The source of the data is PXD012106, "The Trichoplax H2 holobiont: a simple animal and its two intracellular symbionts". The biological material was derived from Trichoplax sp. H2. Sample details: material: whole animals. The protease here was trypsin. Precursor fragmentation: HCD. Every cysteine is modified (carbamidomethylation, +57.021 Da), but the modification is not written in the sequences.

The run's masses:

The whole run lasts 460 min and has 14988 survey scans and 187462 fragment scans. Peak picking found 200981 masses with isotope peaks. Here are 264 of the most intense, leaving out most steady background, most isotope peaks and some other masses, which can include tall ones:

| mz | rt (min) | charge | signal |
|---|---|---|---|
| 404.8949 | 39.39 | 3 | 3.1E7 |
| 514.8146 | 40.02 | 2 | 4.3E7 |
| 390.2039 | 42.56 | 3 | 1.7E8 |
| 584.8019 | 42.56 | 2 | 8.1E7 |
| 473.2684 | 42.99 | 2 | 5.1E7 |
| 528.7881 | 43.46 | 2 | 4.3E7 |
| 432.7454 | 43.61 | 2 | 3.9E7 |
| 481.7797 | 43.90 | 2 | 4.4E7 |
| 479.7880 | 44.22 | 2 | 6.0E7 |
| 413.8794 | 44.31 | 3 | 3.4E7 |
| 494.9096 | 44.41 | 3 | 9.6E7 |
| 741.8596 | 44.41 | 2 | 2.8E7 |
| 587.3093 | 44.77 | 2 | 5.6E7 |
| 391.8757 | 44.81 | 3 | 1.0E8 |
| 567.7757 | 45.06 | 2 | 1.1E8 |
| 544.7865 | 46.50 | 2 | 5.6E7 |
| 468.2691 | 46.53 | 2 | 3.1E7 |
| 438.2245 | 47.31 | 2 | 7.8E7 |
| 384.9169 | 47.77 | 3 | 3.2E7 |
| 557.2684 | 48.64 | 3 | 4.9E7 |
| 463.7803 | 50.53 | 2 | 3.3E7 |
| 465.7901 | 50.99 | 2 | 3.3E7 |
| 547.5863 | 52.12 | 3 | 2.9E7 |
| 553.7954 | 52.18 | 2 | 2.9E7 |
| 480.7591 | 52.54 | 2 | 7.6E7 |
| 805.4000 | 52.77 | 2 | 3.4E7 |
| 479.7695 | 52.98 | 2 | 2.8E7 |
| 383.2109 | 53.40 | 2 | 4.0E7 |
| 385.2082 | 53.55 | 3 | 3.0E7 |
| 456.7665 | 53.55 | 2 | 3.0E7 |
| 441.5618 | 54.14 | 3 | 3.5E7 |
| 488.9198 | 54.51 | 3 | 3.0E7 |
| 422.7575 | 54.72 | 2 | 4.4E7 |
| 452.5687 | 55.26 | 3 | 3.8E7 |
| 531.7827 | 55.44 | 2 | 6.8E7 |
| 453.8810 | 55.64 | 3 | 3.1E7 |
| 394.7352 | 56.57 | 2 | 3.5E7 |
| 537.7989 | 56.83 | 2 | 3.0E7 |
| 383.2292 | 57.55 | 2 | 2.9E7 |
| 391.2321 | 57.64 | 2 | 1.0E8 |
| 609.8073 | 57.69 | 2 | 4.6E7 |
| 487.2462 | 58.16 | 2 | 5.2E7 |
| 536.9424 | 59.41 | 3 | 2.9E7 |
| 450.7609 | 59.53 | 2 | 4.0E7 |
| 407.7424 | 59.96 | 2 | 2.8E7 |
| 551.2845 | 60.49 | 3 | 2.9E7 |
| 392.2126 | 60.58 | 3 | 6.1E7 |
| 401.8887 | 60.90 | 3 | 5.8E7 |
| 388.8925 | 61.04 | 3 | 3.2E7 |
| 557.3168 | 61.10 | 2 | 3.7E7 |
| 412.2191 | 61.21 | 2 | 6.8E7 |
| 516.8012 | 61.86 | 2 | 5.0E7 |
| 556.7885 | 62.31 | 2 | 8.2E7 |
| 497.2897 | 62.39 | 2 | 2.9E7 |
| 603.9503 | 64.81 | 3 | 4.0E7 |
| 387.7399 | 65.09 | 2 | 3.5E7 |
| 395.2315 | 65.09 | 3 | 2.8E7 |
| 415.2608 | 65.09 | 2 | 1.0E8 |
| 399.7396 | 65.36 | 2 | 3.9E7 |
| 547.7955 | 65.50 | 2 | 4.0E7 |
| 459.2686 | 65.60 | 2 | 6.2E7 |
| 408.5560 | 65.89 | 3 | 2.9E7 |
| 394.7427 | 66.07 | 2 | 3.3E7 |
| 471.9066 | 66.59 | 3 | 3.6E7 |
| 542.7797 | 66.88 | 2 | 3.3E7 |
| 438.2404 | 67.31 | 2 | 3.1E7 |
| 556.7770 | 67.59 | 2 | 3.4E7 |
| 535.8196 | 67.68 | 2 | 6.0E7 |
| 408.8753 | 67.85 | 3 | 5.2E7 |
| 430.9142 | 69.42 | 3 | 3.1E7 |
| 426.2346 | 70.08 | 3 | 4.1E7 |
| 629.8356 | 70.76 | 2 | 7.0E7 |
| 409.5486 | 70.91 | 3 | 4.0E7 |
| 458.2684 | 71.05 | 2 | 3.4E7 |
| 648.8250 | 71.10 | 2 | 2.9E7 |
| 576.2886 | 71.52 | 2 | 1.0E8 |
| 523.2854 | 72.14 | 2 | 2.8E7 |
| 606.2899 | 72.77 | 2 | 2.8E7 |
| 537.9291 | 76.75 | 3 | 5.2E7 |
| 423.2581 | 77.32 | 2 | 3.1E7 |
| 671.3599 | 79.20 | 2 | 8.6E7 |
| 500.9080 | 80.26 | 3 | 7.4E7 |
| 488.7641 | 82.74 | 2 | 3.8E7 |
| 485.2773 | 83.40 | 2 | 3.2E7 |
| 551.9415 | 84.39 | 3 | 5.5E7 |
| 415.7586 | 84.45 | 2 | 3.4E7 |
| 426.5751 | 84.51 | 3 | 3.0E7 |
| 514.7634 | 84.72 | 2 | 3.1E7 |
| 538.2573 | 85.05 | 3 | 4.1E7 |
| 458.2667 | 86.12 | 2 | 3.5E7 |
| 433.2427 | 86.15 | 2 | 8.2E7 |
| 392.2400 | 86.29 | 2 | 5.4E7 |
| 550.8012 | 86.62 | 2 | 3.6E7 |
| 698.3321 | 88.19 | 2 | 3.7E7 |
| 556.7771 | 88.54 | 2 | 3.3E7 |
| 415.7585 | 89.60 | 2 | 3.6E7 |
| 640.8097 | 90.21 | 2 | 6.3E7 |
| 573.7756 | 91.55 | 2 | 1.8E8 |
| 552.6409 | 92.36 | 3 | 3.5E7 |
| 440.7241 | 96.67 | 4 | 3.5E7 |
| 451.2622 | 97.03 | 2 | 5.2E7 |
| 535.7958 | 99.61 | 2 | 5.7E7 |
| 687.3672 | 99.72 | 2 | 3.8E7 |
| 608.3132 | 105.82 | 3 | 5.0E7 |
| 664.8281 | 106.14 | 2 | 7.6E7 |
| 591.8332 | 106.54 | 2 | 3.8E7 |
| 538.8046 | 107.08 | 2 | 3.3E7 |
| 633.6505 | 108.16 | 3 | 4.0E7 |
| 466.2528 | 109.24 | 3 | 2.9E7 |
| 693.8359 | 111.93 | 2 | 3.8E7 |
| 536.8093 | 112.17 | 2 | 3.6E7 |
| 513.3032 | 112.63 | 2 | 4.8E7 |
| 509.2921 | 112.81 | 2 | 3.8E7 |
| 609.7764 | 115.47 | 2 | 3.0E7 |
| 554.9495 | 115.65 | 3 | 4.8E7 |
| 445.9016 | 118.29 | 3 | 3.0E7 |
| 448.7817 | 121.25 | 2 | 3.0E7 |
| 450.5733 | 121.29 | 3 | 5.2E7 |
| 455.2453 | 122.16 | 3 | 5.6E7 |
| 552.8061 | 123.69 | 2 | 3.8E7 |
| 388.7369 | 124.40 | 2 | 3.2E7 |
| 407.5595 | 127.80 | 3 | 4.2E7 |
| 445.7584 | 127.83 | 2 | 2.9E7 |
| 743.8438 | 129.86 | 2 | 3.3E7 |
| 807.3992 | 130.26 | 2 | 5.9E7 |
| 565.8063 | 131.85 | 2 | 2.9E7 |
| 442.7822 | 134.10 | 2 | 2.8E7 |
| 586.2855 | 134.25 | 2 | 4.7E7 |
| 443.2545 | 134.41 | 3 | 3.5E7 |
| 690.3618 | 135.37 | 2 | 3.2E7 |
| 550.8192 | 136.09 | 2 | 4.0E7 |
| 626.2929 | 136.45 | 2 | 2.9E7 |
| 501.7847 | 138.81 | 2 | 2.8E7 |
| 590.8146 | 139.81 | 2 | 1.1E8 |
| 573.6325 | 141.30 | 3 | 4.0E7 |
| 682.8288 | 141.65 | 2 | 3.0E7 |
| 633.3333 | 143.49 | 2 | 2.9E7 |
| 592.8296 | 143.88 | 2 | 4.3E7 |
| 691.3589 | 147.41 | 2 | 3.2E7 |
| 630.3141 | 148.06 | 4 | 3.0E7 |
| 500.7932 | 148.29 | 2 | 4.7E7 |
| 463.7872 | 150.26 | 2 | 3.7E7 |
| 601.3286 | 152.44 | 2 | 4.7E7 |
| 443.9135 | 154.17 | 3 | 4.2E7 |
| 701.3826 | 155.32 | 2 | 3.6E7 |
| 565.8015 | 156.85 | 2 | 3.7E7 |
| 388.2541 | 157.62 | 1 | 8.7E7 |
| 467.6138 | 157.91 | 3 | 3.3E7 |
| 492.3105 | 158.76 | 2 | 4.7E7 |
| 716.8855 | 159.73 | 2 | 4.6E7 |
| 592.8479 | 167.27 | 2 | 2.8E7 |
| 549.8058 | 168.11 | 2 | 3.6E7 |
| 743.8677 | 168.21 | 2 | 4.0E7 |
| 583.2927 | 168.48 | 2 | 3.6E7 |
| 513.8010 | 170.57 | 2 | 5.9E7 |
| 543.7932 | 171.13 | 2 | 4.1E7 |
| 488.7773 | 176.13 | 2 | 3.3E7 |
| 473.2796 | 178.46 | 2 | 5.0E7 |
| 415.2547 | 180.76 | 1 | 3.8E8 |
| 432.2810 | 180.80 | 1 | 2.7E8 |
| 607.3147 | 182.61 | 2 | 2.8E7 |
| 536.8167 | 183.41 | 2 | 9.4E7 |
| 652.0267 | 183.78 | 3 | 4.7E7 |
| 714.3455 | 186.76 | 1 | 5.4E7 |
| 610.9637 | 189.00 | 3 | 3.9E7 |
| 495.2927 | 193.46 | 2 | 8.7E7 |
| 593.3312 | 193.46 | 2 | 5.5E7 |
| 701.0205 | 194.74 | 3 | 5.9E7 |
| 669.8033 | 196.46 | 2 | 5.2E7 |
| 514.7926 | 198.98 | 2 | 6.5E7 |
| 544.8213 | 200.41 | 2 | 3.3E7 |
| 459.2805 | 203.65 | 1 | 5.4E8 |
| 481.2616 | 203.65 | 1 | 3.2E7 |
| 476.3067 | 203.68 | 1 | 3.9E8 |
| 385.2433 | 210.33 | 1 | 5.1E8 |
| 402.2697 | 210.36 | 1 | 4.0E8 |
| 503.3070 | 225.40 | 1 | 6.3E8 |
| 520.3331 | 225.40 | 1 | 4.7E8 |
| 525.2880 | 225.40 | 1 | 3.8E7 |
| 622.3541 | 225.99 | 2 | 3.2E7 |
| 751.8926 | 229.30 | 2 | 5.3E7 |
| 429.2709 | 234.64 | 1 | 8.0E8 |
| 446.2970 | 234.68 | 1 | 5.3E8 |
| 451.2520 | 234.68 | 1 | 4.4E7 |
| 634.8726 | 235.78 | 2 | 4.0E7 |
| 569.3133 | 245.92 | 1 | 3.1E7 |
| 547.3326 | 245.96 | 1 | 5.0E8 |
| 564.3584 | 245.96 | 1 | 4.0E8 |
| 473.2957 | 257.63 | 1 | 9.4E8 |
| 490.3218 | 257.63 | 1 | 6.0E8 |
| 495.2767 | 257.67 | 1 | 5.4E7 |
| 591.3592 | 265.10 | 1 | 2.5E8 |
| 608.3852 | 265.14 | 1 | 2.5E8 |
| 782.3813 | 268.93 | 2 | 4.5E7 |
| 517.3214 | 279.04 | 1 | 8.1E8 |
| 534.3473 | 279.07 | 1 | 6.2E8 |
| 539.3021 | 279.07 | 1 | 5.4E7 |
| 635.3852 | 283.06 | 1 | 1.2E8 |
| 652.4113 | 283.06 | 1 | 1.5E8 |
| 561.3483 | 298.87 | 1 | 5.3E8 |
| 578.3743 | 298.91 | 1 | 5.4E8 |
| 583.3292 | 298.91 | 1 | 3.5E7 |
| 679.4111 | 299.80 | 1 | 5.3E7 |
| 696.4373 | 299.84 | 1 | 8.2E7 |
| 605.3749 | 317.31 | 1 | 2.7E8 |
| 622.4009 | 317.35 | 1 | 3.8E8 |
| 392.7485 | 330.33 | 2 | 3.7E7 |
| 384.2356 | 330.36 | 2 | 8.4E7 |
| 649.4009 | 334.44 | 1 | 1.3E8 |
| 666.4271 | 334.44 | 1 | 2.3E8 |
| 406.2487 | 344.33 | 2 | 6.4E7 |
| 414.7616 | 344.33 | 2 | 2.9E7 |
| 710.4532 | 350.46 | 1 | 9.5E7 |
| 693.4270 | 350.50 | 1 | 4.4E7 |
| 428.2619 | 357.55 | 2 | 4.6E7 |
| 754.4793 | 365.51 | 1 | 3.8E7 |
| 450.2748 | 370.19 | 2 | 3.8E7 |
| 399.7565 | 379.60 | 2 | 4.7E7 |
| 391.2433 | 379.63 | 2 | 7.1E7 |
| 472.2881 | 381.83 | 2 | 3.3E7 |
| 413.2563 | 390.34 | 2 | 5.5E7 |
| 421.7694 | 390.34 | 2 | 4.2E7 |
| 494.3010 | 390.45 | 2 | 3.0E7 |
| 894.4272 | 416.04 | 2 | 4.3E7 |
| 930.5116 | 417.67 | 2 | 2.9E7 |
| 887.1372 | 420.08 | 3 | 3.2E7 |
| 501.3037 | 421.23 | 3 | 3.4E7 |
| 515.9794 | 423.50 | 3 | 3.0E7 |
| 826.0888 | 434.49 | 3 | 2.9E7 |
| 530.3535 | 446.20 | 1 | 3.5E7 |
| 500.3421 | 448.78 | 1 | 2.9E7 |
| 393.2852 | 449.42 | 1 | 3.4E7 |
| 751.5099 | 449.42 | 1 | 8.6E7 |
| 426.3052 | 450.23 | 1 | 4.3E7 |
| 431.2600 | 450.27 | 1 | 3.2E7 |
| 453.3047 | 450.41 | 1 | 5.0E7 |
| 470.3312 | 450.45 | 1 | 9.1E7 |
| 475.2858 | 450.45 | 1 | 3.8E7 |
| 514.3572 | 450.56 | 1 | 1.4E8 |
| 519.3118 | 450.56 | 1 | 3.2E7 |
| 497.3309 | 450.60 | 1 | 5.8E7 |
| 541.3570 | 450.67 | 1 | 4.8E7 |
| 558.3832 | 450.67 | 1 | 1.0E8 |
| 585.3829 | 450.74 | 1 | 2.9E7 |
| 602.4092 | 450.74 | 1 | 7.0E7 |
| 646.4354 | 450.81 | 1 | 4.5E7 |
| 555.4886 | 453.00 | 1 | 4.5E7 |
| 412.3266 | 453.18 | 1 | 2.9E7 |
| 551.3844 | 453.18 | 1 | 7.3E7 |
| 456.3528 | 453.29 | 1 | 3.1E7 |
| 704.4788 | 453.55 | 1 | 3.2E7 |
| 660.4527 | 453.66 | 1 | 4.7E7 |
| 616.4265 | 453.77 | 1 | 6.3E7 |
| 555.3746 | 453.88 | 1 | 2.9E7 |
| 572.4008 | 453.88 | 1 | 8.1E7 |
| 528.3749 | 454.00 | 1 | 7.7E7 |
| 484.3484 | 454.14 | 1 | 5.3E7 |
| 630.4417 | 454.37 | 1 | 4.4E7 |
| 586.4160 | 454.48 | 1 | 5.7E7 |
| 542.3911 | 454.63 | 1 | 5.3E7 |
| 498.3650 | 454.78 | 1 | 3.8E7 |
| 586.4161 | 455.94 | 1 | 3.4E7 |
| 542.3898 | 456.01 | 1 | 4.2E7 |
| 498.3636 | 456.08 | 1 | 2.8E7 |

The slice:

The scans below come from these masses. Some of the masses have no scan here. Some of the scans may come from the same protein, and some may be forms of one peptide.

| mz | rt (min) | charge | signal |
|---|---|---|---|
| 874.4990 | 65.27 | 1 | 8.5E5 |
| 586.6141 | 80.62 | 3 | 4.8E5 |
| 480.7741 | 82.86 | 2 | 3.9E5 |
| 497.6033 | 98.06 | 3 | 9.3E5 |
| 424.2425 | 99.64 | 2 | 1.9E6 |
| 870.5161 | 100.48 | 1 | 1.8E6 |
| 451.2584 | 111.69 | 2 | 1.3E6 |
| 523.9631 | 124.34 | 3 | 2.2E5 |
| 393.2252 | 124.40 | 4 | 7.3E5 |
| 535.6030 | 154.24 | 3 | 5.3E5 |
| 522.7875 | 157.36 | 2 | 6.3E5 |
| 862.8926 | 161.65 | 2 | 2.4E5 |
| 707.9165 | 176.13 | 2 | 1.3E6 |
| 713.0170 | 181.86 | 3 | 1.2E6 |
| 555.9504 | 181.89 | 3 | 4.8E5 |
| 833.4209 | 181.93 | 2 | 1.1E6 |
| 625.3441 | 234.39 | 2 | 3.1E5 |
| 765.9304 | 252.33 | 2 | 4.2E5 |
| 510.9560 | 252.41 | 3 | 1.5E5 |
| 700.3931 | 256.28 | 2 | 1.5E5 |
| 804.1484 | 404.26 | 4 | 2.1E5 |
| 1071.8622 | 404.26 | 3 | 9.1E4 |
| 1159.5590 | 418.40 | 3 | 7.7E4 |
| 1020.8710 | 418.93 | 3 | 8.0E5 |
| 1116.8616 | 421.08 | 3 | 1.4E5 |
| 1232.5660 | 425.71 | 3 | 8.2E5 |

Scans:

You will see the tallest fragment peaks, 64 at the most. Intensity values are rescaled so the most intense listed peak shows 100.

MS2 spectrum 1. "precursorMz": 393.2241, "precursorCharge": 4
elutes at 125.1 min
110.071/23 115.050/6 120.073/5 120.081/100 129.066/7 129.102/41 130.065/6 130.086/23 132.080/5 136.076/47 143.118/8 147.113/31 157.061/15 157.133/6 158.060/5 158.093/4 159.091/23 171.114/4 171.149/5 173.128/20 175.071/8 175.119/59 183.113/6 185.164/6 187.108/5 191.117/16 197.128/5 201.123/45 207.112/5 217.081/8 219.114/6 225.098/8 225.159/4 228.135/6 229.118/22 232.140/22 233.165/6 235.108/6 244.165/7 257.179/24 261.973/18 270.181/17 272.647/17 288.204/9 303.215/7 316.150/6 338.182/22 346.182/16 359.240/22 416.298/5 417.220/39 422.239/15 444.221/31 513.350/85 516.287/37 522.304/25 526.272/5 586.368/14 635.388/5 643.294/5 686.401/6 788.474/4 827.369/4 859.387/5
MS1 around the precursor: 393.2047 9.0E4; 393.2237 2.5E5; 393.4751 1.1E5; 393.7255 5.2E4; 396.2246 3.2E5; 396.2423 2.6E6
Peptide matches:
1. LSHSFATDVVPLKR	99%
Peak assignments: {"110.071": "imm(H)", "120.081": "imm(F)", "158.093": "y1-NH3", "173.128": "a2", "175.119": "y1", "183.113": "b2-H2O", "201.123": "b2", "257.179": "y4++", "303.215": "y2", "316.150": "TDV internal", "338.182": "b3", "416.298": "y3", "513.350": "y4", "859.387": "b8"}

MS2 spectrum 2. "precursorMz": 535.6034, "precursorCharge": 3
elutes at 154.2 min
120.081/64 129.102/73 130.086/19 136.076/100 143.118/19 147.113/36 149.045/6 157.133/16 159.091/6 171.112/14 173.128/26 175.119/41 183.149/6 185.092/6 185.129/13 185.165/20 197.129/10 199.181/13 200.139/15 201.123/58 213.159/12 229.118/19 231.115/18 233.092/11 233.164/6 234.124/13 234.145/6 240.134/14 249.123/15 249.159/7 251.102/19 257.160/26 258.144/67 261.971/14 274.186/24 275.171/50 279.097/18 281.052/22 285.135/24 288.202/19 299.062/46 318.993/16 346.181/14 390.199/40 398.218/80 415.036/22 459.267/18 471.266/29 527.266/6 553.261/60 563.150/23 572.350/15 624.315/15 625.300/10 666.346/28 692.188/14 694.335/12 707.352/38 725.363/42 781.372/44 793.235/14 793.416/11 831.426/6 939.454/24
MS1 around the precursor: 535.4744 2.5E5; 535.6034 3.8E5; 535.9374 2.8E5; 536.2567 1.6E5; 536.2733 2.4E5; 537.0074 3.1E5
Peptide matches:
1. IFHPETVDLYDQK	99%
Peak assignments: {"120.081": "imm(F)", "129.102": "y1-H2O", "130.086": "y1-NH3", "136.076": "imm(Y)", "147.113": "y1", "173.128": "TV-CO internal", "201.123": "TV internal", "229.118": "DL internal", "233.164": "a2", "251.102": "YD-CO internal", "257.160": "y2-H2O", "258.144": "y2-NH3", "275.171": "y2", "279.097": "YD internal", "285.135": "FH internal", "390.199": "y3", "398.218": "b3", "553.261": "y4", "624.315": "b5", "666.346": "y5", "707.352": "b6-H2O", "725.363": "b6", "781.372": "y6", "939.454": "b8"}

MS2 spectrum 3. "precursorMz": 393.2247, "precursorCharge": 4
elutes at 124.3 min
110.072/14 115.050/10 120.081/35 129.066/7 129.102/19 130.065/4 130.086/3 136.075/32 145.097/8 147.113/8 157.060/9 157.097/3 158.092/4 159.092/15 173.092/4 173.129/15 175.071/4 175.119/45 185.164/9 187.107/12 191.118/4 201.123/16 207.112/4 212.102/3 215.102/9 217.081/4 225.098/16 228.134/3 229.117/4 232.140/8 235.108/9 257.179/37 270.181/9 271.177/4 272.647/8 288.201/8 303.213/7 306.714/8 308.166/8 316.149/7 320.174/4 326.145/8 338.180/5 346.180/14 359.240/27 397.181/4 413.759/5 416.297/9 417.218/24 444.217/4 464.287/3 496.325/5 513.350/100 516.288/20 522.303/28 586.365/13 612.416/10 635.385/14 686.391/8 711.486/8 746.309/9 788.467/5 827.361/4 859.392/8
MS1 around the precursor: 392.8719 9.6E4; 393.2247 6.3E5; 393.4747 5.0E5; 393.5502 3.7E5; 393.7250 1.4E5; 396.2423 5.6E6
The same precursor as scan 1. Recurring here: scan 1's b2, b3, b8, y1, y2, y3, y4 and y4++.
Peptide matches:
1. LSHSFATDVVPLKR	99%
Peak assignments: {"110.072": "imm(H)", "120.081": "imm(F)", "145.097": "AT-CO internal", "158.092": "y1-NH3", "173.092": "AT internal", "173.129": "a2", "175.119": "y1", "187.107": "DV-CO internal", "201.123": "b2", "207.112": "SF-CO internal", "215.102": "DV internal", "217.081": "TD internal", "225.098": "SH internal", "235.108": "SF internal", "257.179": "y4++", "303.213": "y2", "306.714": "y5++", "316.149": "TDV internal", "320.174": "b3-H2O", "338.180": "b3", "413.759": "y7++", "416.297": "y3", "464.287": "y8++", "496.325": "y4-NH3", "513.350": "y4", "612.416": "y5", "711.486": "y6", "859.392": "b8"}

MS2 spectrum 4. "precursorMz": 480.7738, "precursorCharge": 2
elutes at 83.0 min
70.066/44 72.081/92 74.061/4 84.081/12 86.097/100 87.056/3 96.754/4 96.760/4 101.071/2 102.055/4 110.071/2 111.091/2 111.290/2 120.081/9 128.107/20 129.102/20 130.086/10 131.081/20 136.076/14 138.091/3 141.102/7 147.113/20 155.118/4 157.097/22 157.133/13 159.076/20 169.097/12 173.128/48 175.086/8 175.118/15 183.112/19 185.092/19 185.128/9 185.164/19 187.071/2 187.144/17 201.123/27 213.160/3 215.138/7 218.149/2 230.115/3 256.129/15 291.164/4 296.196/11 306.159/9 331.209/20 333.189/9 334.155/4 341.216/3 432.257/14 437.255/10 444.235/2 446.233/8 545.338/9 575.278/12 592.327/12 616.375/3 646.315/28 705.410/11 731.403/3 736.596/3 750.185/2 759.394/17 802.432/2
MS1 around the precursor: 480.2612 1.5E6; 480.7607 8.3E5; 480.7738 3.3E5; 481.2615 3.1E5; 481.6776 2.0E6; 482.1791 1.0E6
Peptide matches:
1. SPAITSLSGK	98%
Peak assignments: {"70.066": "imm(P)", "74.061": "imm(T)", "84.081": "imm(K-NH3)", "86.097": "imm(L/I)", "129.102": "y1-H2O", "130.086": "y1-NH3", "147.113": "y1", "157.097": "a2", "185.092": "b2", "256.129": "b3", "291.164": "y3", "437.255": "y9++", "592.327": "y6", "705.410": "y7"}
Apparently also in the isolation window: SAADAIVSAR, charge 2, m/z 480.76; its peaks: b2 159.076, y1 175.118, b3 230.115, y3 333.189, y4 432.257, y5 545.338, y6 616.375, y7 731.403

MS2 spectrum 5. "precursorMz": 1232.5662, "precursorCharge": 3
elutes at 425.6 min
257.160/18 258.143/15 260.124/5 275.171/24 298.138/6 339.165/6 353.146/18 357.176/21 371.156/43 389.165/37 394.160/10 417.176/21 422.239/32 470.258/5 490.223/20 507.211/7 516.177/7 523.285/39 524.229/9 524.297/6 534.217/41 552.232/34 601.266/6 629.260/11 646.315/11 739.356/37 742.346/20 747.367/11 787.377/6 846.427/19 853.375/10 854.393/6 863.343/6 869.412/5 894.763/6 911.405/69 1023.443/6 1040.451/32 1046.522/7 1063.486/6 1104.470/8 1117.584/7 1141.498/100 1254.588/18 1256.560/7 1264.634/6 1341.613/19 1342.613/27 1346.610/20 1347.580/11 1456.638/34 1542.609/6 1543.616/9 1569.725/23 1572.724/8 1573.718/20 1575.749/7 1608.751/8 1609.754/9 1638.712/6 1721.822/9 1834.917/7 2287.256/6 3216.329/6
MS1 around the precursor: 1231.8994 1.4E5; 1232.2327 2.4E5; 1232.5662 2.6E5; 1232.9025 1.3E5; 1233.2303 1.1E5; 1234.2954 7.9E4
Peptide matches:
1. SATEYPGFDTSEEGALIENLLDSITEGDSETFQK selected as M+2	90%
2. SATEYPGFDTSEEGALIEN(deam)LLDSITEGDSETFQK selected as M+1	5%
Peak assignments, taking the likeliest candidate: {"257.160": "y2-H2O", "258.143": "y2-NH3", "260.124": "b3", "275.171": "y2", "339.165": "IEN-H2O internal", "357.176": "IEN internal", "371.156": "b4-H2O", "389.165": "b4", "394.160": "TEY internal", "417.176": "PGFD internal", "422.239": "y3", "470.258": "LIEN internal", "523.285": "y4", "534.217": "b5-H2O", "552.232": "b5", "739.356": "y6", "853.375": "b8", "854.393": "y7", "911.405": "y8", "1040.451": "y9", "1141.498": "y10", "1254.588": "y11", "1341.613": "y12", "1342.613": "y12 iso1", "1456.638": "y13", "1542.609": "b15", "1543.616": "b15 iso1", "1569.725": "y14"}

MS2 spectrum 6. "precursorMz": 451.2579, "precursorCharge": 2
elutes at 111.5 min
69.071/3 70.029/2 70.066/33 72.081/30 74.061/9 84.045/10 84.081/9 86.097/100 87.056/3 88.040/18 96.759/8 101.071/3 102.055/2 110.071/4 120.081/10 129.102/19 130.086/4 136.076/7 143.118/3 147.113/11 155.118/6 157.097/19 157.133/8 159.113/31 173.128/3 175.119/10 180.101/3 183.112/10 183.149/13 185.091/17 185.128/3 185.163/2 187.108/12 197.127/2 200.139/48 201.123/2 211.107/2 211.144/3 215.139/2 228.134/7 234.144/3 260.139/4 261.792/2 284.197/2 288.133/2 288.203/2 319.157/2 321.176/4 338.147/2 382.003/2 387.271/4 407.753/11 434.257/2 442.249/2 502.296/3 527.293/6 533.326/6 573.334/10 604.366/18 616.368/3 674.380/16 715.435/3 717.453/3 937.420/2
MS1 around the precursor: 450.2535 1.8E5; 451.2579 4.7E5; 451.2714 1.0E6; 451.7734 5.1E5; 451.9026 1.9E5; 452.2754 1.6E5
Peptide matches:
1. NLTADVIR	99%
Peak assignments: {"72.081": "imm(V)", "74.061": "imm(T)", "86.097": "imm(L/I)", "87.056": "a1", "88.040": "imm(D)", "175.119": "y1", "200.139": "a2", "211.107": "b2-NH3", "228.134": "b2", "288.203": "y2", "387.271": "y3", "442.249": "p-H2O++", "502.296": "y4", "573.334": "y5", "674.380": "y6"}
Apparently also in the isolation window: SPIAVLSSK, charge 2, m/z 451.27; its peaks: y1 147.113, b2 185.091, y2 234.144, y3 321.176, y4 434.257, y5 533.326, y6 604.366, y7 717.453

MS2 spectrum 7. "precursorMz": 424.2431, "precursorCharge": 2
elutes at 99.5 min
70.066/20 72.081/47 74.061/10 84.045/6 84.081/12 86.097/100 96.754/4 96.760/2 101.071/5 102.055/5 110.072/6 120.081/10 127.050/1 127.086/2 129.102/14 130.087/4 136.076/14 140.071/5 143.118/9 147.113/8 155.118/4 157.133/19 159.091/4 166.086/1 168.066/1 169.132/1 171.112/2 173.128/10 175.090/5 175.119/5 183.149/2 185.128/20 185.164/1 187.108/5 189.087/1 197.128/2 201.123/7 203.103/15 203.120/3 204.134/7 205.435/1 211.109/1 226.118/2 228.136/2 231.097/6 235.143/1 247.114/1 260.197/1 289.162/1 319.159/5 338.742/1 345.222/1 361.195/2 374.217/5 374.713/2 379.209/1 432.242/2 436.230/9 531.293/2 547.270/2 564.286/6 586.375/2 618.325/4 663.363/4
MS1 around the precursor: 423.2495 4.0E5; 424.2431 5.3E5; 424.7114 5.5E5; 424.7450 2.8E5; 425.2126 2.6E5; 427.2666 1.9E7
Peptide matches:
1. LAVQFNR	95%
Peak assignments: {"72.081": "imm(V)", "84.045": "imm(Q-NH3)", "86.097": "imm(L/I)", "101.071": "imm(Q)", "120.081": "imm(F)", "143.118": "AV-CO internal", "157.133": "a2", "171.112": "AV internal", "175.119": "y1", "185.128": "b2", "228.136": "VQ internal", "289.162": "y2", "436.230": "y3", "547.270": "y4-NH3", "564.286": "y4", "663.363": "y5"}

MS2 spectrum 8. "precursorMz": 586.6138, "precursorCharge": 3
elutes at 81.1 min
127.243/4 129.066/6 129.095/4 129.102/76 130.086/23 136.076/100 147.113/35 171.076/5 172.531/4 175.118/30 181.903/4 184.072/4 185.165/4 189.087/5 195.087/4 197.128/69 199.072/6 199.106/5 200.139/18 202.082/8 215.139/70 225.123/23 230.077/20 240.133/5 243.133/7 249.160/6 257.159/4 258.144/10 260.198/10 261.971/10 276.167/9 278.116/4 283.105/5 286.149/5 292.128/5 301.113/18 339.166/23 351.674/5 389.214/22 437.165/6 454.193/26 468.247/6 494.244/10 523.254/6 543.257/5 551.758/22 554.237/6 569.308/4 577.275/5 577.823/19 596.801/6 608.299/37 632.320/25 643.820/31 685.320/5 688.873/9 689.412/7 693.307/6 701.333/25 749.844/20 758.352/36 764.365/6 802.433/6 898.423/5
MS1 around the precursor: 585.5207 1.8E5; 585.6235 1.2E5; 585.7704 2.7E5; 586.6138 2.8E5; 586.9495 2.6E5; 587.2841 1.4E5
Peptide matches:
1. ELNDALDREPTDNQK	99%
Peak assignments: {"129.102": "y1-H2O", "130.086": "y1-NH3", "147.113": "y1", "199.106": "PT internal", "202.082": "ND-CO internal", "215.139": "a2", "225.123": "b2-H2O", "230.077": "ND internal", "243.133": "b2", "257.159": "y2-H2O", "258.144": "y2-NH3", "286.149": "RE internal", "301.113": "NDA internal", "339.166": "b3-H2O", "351.674": "y6++", "389.214": "y3", "454.193": "b4-H2O", "494.244": "y8++", "551.758": "y9++", "577.275": "b10++", "608.299": "y10++", "643.820": "y11++", "685.320": "b12++", "701.333": "y12++", "749.844": "y13-NH3++", "758.352": "y13++"}

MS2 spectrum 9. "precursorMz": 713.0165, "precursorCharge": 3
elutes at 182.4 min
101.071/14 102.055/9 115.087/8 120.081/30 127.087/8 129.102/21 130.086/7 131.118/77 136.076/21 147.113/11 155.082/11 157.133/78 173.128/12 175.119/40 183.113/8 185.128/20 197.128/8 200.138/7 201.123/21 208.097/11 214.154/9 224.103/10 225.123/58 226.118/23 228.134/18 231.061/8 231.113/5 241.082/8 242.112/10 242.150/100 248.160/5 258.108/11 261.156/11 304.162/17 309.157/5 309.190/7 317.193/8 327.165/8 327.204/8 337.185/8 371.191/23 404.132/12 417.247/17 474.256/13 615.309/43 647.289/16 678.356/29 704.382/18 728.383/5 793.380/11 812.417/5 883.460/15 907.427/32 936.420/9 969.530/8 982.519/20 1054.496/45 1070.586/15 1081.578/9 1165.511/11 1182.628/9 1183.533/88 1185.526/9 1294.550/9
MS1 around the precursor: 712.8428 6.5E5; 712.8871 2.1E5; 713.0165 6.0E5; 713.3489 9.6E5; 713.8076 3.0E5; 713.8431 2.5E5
Peptide matches:
1. AIDDEDAPQTVVAMNHIAAR	90%
Peak assignments: {"101.071": "imm(Q)", "102.055": "imm(E)", "157.133": "a2", "175.119": "y1", "185.128": "b2", "317.193": "y3", "704.382": "y13++", "812.417": "y7", "883.460": "y8", "982.519": "y9", "1081.578": "y10", "1182.628": "y11"}
Apparently also in the isolation window: LQEFNDNFIER, charge 2, m/z 712.84; its peaks: b2 242.150, y2 304.162, b3 371.191, y3 417.247, y5 678.356, y6 793.380, y7 907.427, y8 1054.496, y9 1183.533

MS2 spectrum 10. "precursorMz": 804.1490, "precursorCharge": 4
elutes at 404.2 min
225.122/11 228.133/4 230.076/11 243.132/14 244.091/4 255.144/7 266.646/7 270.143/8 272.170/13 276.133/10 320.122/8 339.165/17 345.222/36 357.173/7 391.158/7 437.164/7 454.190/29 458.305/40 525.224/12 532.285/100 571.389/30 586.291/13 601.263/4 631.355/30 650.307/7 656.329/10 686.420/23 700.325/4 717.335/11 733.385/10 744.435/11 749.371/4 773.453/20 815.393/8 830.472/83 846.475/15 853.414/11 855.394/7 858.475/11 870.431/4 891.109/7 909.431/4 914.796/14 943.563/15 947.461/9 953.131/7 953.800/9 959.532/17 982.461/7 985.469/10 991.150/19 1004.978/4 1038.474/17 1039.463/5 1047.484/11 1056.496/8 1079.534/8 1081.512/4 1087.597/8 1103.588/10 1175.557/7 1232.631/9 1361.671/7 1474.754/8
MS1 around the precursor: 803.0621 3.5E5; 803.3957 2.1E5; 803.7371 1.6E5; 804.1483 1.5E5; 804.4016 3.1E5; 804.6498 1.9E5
Peptide matches:
1. ELNDALDREPTDNQKLEECLGSDILGLR	99%
Peak assignments: {"225.122": "b2-H2O", "228.133": "LN internal", "230.076": "ND internal", "243.132": "b2", "339.165": "b3-H2O", "345.222": "y3", "357.173": "b3", "454.190": "b4-H2O", "458.305": "y4", "525.224": "b5-H2O", "571.389": "y5", "656.329": "b6", "686.420": "y6", "773.453": "y7", "830.472": "y8", "853.414": "y22+++", "891.109": "y23+++", "909.431": "b8-H2O", "914.796": "y24+++", "943.563": "y9", "953.131": "y25+++", "982.461": "b17-H2O++", "991.150": "y26+++", "1038.474": "b9-H2O", "1039.463": "b9-NH3", "1047.484": "b18-NH3++", "1056.496": "b9", "1079.534": "y19++", "1103.588": "y10", "1232.631": "y11", "1361.671": "y12", "1474.754": "y13"}

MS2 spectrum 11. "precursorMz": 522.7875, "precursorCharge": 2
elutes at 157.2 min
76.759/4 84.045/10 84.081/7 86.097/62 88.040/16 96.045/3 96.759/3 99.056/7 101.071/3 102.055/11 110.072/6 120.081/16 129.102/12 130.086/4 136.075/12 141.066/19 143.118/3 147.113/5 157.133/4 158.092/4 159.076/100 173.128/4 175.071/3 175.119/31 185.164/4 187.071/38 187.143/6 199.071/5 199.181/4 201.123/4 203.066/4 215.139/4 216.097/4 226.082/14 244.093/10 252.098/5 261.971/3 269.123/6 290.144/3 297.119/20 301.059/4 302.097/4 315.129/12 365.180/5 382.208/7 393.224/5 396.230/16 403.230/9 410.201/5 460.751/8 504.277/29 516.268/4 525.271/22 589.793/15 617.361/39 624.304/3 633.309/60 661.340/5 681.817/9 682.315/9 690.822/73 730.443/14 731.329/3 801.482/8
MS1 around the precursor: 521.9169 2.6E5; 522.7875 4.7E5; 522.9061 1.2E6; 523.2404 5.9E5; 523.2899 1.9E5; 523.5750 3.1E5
Peptide matches:
1. ENALLTLDR	99%
Peak assignments: {"84.045": "imm(E-H2O)", "86.097": "imm(L/I)", "88.040": "imm(D)", "102.055": "a1", "158.092": "y1-NH3", "175.119": "y1", "216.097": "a2", "226.082": "b2-H2O", "244.093": "b2", "290.144": "y2", "297.119": "b3-H2O", "315.129": "b3", "403.230": "y3", "410.201": "b4-H2O", "504.277": "y4", "617.361": "y5", "730.443": "y6", "801.482": "y7"}

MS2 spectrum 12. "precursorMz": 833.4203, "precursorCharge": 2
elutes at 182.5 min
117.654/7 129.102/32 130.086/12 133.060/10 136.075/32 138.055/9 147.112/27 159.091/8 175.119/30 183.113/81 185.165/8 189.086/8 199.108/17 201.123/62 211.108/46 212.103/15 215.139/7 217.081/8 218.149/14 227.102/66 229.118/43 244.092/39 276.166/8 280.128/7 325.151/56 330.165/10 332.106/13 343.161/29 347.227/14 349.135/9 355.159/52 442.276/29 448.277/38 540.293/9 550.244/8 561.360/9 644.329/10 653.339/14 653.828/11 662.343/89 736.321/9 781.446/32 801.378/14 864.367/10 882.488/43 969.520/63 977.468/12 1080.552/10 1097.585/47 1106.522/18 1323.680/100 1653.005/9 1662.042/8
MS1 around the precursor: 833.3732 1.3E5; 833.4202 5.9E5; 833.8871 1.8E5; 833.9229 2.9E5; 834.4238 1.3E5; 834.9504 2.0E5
Peptide matches:
1. EVNPEQSTGYLTSLK	99%
Peak assignments: {"129.102": "y1-H2O", "130.086": "y1-NH3", "136.075": "imm(Y)", "147.112": "y1", "189.086": "ST internal", "199.108": "PE-CO internal", "201.123": "a2", "211.108": "b2-H2O", "212.103": "NP internal", "215.139": "LT internal", "227.102": "PE internal", "229.118": "b2", "325.151": "b3-H2O", "343.161": "b3", "347.227": "y3", "355.159": "PEQ internal", "448.277": "y4", "540.293": "y10-H2O++", "561.360": "y5", "653.339": "y12-H2O++", "653.828": "y12-NH3++", "662.343": "y12++", "781.446": "y7", "882.488": "y8", "969.520": "y9", "1080.552": "y10-NH3", "1097.585": "y10", "1323.680": "y12"}

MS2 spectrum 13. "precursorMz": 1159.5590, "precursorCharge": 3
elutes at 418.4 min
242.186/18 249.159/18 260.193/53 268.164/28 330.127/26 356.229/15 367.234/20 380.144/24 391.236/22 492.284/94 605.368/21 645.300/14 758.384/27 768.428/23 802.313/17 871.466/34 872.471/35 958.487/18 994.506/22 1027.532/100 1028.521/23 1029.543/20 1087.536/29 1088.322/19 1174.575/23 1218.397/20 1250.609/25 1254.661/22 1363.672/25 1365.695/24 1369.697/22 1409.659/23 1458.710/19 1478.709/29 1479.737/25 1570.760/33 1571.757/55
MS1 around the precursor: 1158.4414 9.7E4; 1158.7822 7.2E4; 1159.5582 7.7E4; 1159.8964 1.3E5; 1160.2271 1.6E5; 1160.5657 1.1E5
Peptide matches:
1. KINECLLSEYIDVDDVNSDNIMQYITMLK	99%
Peak assignments: {"242.186": "b2", "260.193": "y2", "330.127": "DVD internal", "356.229": "b3", "380.144": "SEY internal", "391.236": "y3", "492.284": "y4", "605.368": "y5", "645.300": "b5", "758.384": "b6", "768.428": "y6", "871.466": "b7", "872.471": "b7 iso1", "958.487": "b8", "1027.532": "y8", "1087.536": "b9", "1250.609": "b10", "1254.661": "y10", "1363.672": "b11", "1369.697": "y11", "1478.709": "b12", "1570.760": "y13", "1571.757": "y13 iso1"}

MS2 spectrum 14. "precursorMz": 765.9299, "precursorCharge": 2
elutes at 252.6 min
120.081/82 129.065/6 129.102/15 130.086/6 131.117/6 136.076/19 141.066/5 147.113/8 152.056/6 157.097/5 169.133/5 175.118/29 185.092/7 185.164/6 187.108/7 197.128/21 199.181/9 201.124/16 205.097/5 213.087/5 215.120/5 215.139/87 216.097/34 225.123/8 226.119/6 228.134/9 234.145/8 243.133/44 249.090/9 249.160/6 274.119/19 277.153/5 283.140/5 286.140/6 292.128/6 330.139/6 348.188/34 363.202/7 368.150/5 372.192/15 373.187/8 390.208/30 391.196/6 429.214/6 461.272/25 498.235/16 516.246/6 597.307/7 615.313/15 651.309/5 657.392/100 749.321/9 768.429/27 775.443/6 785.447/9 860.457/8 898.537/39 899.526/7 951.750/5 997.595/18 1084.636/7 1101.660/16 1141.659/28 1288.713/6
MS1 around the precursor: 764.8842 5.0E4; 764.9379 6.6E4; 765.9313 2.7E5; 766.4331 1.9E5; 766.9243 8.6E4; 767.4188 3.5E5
Peptide matches:
1. EIFGSVIQPVINSK	99%
Peak assignments: {"120.081": "imm(F)", "129.102": "y1-H2O", "130.086": "y1-NH3", "147.113": "y1", "169.133": "PV-CO internal", "187.108": "SV internal", "197.128": "PV internal", "205.097": "FG internal", "215.139": "a2", "225.123": "b2-H2O", "226.119": "QP internal", "228.134": "IN internal", "234.145": "y2", "243.133": "b2", "274.119": "FGS-H2O internal", "292.128": "FGS internal", "348.188": "y3", "372.192": "b3-H2O", "391.196": "FGSV internal", "429.214": "b4-H2O", "461.272": "y4", "516.246": "b5-H2O", "615.313": "b6-H2O", "657.392": "y6", "768.429": "y7-NH3", "785.447": "y7", "898.537": "y8", "997.595": "y9", "1084.636": "y10", "1141.659": "y11", "1288.713": "y12"}

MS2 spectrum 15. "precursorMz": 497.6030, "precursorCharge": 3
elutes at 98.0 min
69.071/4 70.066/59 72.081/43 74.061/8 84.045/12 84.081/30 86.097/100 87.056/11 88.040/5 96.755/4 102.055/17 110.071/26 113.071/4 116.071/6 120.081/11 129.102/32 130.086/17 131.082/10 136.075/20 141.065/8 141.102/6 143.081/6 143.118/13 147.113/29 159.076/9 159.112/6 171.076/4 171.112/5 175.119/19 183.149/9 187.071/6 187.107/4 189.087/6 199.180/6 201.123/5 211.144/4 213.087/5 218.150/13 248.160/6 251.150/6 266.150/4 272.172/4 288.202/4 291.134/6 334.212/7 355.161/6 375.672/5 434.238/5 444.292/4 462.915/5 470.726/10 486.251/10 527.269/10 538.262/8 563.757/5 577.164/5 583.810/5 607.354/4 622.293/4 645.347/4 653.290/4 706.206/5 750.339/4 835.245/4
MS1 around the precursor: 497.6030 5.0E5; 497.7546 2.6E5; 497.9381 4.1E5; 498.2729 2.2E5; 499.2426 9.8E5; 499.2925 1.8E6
Peptide matches:
1. NPIILHNDNEIAK	70%
Peak assignments: {"70.066": "imm(P)", "74.061": "y1++", "84.045": "imm(E-H2O)", "84.081": "imm(K-NH3)", "86.097": "imm(L/I)", "87.056": "a1", "88.040": "imm(D)", "102.055": "imm(E)", "110.071": "imm(H)", "129.102": "y1-H2O", "130.086": "y1-NH3", "147.113": "y1", "183.149": "PI-CO internal", "201.123": "y2-NH3", "211.144": "PI internal", "218.150": "y2", "251.150": "LH internal", "470.726": "y8++", "527.269": "y9++", "583.810": "y10++"}

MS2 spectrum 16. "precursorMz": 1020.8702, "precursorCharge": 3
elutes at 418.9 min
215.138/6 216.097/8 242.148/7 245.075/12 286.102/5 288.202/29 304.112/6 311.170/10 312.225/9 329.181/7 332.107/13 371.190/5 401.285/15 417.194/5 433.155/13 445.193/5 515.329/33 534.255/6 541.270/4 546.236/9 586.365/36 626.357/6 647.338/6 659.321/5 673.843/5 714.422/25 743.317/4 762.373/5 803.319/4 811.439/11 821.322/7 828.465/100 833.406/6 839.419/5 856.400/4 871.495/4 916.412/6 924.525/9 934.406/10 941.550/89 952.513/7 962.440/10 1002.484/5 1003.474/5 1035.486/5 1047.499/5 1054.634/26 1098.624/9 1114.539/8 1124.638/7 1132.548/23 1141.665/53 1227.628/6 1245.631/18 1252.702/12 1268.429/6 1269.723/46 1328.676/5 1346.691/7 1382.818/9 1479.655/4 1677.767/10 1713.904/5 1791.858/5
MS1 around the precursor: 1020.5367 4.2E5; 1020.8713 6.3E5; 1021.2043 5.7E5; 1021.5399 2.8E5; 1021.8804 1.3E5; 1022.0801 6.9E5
Peptide matches:
1. VVIN(deam)GYGEEGLLTSDEIQSLINQANLLR selected as M+1	90%
Peak assignments: {"215.138": "LT internal", "216.097": "QS internal", "242.148": "IQ internal", "245.075": "DE internal", "286.102": "TSD-H2O internal", "288.202": "y2", "304.112": "TSD internal", "311.170": "IQS-H2O internal", "312.225": "b3", "329.181": "IQS internal", "332.107": "SDE internal", "371.190": "EIQ internal", "401.285": "y3", "417.194": "LTSD internal", "433.155": "TSDE internal", "445.193": "SDEI internal", "515.329": "y4", "586.365": "y5", "626.357": "y11-H2O++", "647.338": "b6", "714.422": "y6", "811.439": "y7-NH3", "828.465": "y7", "833.406": "b8", "924.525": "y8-NH3", "941.550": "y8", "962.440": "b9", "1054.634": "y9", "1114.539": "b11-H2O", "1124.638": "y10-NH3", "1132.548": "b11", "1141.665": "y10", "1227.628": "b12-H2O", "1245.631": "b12", "1252.702": "y11-NH3", "1269.723": "y11", "1328.676": "b13-H2O", "1346.691": "b13", "1382.818": "y12", "1677.767": "b16", "1713.904": "y15"}

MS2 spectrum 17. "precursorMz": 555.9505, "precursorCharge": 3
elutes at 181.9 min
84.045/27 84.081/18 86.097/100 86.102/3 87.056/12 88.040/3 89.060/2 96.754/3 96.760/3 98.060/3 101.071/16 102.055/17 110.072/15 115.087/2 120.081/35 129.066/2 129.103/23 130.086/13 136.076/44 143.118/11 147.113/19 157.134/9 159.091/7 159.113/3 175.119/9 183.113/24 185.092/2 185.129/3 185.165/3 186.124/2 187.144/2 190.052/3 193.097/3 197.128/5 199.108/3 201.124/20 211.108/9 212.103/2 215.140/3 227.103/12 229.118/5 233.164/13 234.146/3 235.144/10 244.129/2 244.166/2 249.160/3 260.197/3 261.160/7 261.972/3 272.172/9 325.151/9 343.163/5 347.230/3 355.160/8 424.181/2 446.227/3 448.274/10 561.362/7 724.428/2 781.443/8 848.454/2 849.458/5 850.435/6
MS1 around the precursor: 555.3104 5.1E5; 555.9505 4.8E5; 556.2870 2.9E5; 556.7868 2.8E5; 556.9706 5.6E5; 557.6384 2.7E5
The same neutral mass as scan 12, at another charge. Recurring here: scan 12's b2, b3, y1, y3, y4, y5 and y7.
Peptide matches:
1. EVNPEQSTGYLTSLK	99%
Peak assignments: {"84.045": "imm(E-H2O)", "84.081": "imm(K-NH3)", "86.097": "imm(L/I)", "87.056": "imm(N)", "101.071": "imm(Q)", "102.055": "a1", "129.103": "y1-H2O", "130.086": "y1-NH3", "136.076": "imm(Y)", "147.113": "y1", "187.144": "LT-CO internal", "197.128": "LT-H2O internal", "199.108": "PE-CO internal", "201.124": "a2", "211.108": "b2-H2O", "212.103": "NP internal", "215.140": "LT internal", "227.103": "PE internal", "229.118": "b2", "260.197": "y2", "325.151": "b3-H2O", "343.163": "b3", "347.230": "y3", "355.160": "PEQ internal", "448.274": "y4", "561.362": "y5", "724.428": "y6", "781.443": "y7"}

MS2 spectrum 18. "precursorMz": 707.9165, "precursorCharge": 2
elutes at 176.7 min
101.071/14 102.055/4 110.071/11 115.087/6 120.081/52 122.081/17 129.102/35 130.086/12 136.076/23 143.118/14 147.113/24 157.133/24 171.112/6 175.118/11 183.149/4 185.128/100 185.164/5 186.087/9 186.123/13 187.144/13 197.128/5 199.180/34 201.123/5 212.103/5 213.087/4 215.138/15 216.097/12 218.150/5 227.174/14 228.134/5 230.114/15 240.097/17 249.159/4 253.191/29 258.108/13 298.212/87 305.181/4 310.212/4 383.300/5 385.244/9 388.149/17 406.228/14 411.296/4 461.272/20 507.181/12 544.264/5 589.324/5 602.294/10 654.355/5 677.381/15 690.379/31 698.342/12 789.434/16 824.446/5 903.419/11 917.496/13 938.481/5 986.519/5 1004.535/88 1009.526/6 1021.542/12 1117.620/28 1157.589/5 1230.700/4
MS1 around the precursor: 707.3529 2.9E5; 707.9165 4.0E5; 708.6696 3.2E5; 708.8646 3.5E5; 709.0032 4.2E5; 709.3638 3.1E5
Peptide matches:
1. IALISQVTQSQVK	99%
Peak assignments: {"101.071": "imm(Q)", "129.102": "y1-H2O", "130.086": "y1-NH3", "147.113": "y1", "157.133": "a2", "185.128": "b2", "199.180": "LI-CO internal", "201.123": "IS internal", "212.103": "TQ-H2O internal", "216.097": "SQ internal", "227.174": "LI internal", "228.134": "QV internal", "230.114": "TQ internal", "298.212": "b3", "383.300": "a4", "385.244": "ALIS internal", "411.296": "b4", "461.272": "y4", "589.324": "y5", "690.379": "y6", "917.496": "y8", "986.519": "y9-H2O", "1004.535": "y9", "1117.620": "y10", "1230.700": "y11"}

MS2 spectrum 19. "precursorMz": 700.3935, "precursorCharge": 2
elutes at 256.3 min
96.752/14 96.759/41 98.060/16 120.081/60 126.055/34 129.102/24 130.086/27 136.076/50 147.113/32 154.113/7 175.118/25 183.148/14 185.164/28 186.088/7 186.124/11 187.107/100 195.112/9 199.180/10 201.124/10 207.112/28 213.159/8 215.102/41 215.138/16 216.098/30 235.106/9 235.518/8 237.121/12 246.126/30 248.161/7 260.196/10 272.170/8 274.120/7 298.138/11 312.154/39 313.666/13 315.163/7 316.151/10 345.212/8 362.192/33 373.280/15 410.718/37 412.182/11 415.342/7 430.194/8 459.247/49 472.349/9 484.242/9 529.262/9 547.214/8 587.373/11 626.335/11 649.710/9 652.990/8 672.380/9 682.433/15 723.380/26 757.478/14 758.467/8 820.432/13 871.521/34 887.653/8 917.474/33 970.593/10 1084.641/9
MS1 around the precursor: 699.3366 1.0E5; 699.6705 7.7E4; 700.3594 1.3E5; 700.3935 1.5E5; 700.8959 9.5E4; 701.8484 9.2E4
Peptide matches:
1. DVTNVNGIDVLIK	99%
Peak assignments: {"129.102": "y1-H2O", "130.086": "y1-NH3", "147.113": "y1", "187.107": "a2", "215.102": "b2", "260.196": "y2", "298.138": "b3-H2O", "316.151": "b3", "373.280": "y3", "412.182": "b4-H2O", "430.194": "b4", "472.349": "y4", "529.262": "b5", "587.373": "y5", "757.478": "y7", "871.521": "y8", "970.593": "y9", "1084.641": "y10"}

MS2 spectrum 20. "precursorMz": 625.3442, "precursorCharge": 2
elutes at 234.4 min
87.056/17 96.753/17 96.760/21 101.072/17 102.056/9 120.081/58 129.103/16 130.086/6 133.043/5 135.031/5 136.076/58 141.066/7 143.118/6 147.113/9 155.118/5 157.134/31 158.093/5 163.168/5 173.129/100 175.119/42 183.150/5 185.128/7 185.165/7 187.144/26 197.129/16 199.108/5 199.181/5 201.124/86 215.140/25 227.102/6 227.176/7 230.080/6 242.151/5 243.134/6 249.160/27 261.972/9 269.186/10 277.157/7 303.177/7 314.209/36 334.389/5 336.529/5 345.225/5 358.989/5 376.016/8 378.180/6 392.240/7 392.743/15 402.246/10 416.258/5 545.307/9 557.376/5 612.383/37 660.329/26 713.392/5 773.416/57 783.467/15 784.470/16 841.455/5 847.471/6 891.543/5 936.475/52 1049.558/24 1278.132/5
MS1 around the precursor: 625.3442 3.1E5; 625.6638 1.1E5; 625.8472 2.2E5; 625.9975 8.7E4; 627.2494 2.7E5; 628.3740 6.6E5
Peptide matches:
1. SLLYLDELQR	99%
Peak assignments: {"101.072": "imm(Q)", "102.056": "imm(E)", "136.076": "imm(Y)", "158.093": "y1-NH3", "173.129": "a2", "175.119": "y1", "199.181": "LL-CO internal", "201.124": "b2", "215.140": "EL-CO internal", "227.176": "LL internal", "242.151": "LQ internal", "243.134": "EL internal", "249.160": "LY-CO internal", "277.157": "LY internal", "303.177": "y2", "314.209": "b3", "416.258": "y3", "545.307": "y4", "660.329": "y5", "773.416": "y6", "936.475": "y7", "1049.558": "y8"}

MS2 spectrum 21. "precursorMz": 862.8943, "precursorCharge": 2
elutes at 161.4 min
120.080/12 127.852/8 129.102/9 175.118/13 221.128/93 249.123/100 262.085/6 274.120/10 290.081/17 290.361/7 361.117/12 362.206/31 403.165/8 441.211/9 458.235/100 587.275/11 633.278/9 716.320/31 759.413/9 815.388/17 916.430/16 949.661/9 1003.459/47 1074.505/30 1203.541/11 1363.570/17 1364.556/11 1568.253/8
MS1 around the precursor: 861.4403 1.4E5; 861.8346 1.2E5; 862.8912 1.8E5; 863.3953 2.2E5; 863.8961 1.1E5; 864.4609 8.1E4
Peptide matches:
1. TFLCEASTVEEPGER	99%
Peak assignments: {"120.080": "imm(F)", "175.118": "y1", "221.128": "a2", "249.123": "b2", "262.085": "CE-CO internal", "274.120": "LC internal", "290.081": "CE internal", "361.117": "CEA internal", "362.206": "b3", "403.165": "LCE internal", "441.211": "y4-NH3", "458.235": "y4", "587.275": "y5", "633.278": "b5-H2O", "716.320": "y6", "815.388": "y7", "916.430": "y8", "1003.459": "y9", "1074.505": "y10", "1203.541": "y11", "1363.570": "y12"}

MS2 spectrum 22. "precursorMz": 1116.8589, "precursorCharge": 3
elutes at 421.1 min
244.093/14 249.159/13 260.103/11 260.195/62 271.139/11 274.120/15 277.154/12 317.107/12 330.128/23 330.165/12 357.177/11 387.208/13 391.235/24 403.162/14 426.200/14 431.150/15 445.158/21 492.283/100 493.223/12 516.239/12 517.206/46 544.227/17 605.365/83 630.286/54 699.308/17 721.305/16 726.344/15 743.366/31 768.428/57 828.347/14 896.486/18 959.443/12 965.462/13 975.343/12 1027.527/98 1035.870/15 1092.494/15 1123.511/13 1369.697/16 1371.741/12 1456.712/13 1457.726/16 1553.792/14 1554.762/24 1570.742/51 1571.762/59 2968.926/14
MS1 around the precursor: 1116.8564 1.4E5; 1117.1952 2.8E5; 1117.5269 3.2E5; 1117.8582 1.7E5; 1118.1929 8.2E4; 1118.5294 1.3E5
Against scan 13, the neutral mass is about 128.10 Da lighter. Recurring here: that scan's y2, y3, y4, y5, y6, y8 and y13. Shifted by that mass: that scan's b5 to 517.206 (b4 here), b6 to 630.286 (b5 here), b7 to 743.366 (b6 here), b9 to 959.443 (b8 here).
Peptide matches:
1. INECLLSEYIDVDDVNSDNIMQYITMLK	99%
Peak assignments: {"244.093": "NE internal", "249.159": "YI-CO internal", "260.103": "MQ internal", "260.195": "y2", "274.120": "CL internal", "277.154": "YI internal", "317.107": "NSD internal", "330.128": "DVD internal", "330.165": "LSE internal", "357.177": "b3", "391.235": "y3", "403.162": "ECL internal", "431.150": "NSDN internal", "492.283": "y4", "493.223": "LSEY internal", "517.206": "b4", "605.365": "y5", "630.286": "b5", "726.344": "b6-NH3", "743.366": "b6", "768.428": "y6", "896.486": "y7", "959.443": "b8", "1027.527": "y8", "1456.712": "y12", "1457.726": "y12 iso1", "1570.742": "y13"}

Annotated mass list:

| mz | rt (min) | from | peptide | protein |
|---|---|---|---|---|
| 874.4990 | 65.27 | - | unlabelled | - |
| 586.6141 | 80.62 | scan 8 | ELNDALDREPTDNQK | Ras-GAP domain-containing protein (B3RR54) |
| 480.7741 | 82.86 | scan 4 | SPAITSLSGK | Ras-GAP domain-containing protein (B3RR54) |
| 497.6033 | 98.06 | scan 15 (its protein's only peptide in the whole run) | NPIILHNDNEIAK (uncertain) | Gamma-soluble NSF attachment protein (B3RVG3), if the peptide is right (rests on one peptide) |
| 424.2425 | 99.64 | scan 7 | LAVQFNR | Ras-GAP domain-containing protein (B3RR54) |
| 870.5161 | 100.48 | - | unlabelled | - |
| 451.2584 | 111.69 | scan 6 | NLTADVIR | Ras-GAP domain-containing protein (B3RR54) |
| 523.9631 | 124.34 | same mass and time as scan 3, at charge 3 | LSHSFATDVVPLKR | Ras-GAP domain-containing protein (B3RR54) |
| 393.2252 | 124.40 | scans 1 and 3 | LSHSFATDVVPLKR | Ras-GAP domain-containing protein (B3RR54) |
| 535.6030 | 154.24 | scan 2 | IFHPETVDLYDQK | Ras-GAP domain-containing protein (B3RR54) |
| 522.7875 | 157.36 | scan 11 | ENALLTLDR | Ras-GAP domain-containing protein (B3RR54) |
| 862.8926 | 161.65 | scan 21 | TFLCEASTVEEPGER | Ras-GAP domain-containing protein (B3RR54) |
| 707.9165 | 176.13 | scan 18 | IALISQVTQSQVK | Ras-GAP domain-containing protein (B3RR54) |
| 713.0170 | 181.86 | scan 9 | AIDDEDAPQTVVAMNHIAAR | Ras-GAP domain-containing protein (B3RR54) |
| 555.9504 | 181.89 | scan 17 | EVNPEQSTGYLTSLK | Ras-GAP domain-containing protein (B3RR54) |
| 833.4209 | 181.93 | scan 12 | EVNPEQSTGYLTSLK | Ras-GAP domain-containing protein (B3RR54) |
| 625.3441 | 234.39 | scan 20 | SLLYLDELQR | Ras-GAP domain-containing protein (B3RR54) |
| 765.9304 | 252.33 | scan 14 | EIFGSVIQPVINSK | Ras-GAP domain-containing protein (B3RR54) |
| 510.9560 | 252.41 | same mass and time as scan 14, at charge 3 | EIFGSVIQPVINSK | Ras-GAP domain-containing protein (B3RR54) |
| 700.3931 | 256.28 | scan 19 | DVTNVNGIDVLIK | Ras-GAP domain-containing protein (B3RR54) |
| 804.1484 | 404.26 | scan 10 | ELNDALDREPTDNQKLEECLGSDILGLR | Ras-GAP domain-containing protein (B3RR54) |
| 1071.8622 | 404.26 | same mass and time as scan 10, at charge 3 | ELNDALDREPTDNQKLEECLGSDILGLR | Ras-GAP domain-containing protein (B3RR54) |
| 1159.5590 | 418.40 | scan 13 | KINECLLSEYIDVDDVNSDNIMQYITMLK | Ras-GAP domain-containing protein (B3RR54) |
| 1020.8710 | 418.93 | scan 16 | VVIN(deam)GYGEEGLLTSDEIQSLINQANLLR selected as M+1 | Ras-GAP domain-containing protein (B3RR54) |
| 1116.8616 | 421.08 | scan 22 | INECLLSEYIDVDDVNSDNIMQYITMLK | Ras-GAP domain-containing protein (B3RR54) |
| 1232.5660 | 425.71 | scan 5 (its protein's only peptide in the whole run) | SATEYPGFDTSEEGALIENLLDSITEGDSETFQK selected as M+2 | Gamma-soluble NSF attachment protein (B3RVG3) (rests on one peptide) |

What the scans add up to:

- Scans 1, 2, 3, 4, 6, 7, 8, 9, 10, 11, 12, 13, 14, 16, 17, 18, 19, 20, 21 and 22: 18 peptides of Ras-GAP domain-containing protein (TRIADDRAFT_37304, B3RR54, Trichoplax adhaerens). These scans cover residues 52-65, 102-114, 136-145, 198-217, 253-308, 339-348, 372-400, 430-438, 625-639, 901-913, 1004-1010, 1020-1033, 1212-1226, 1346-1353 and 1387-1399 of its 1612 residues.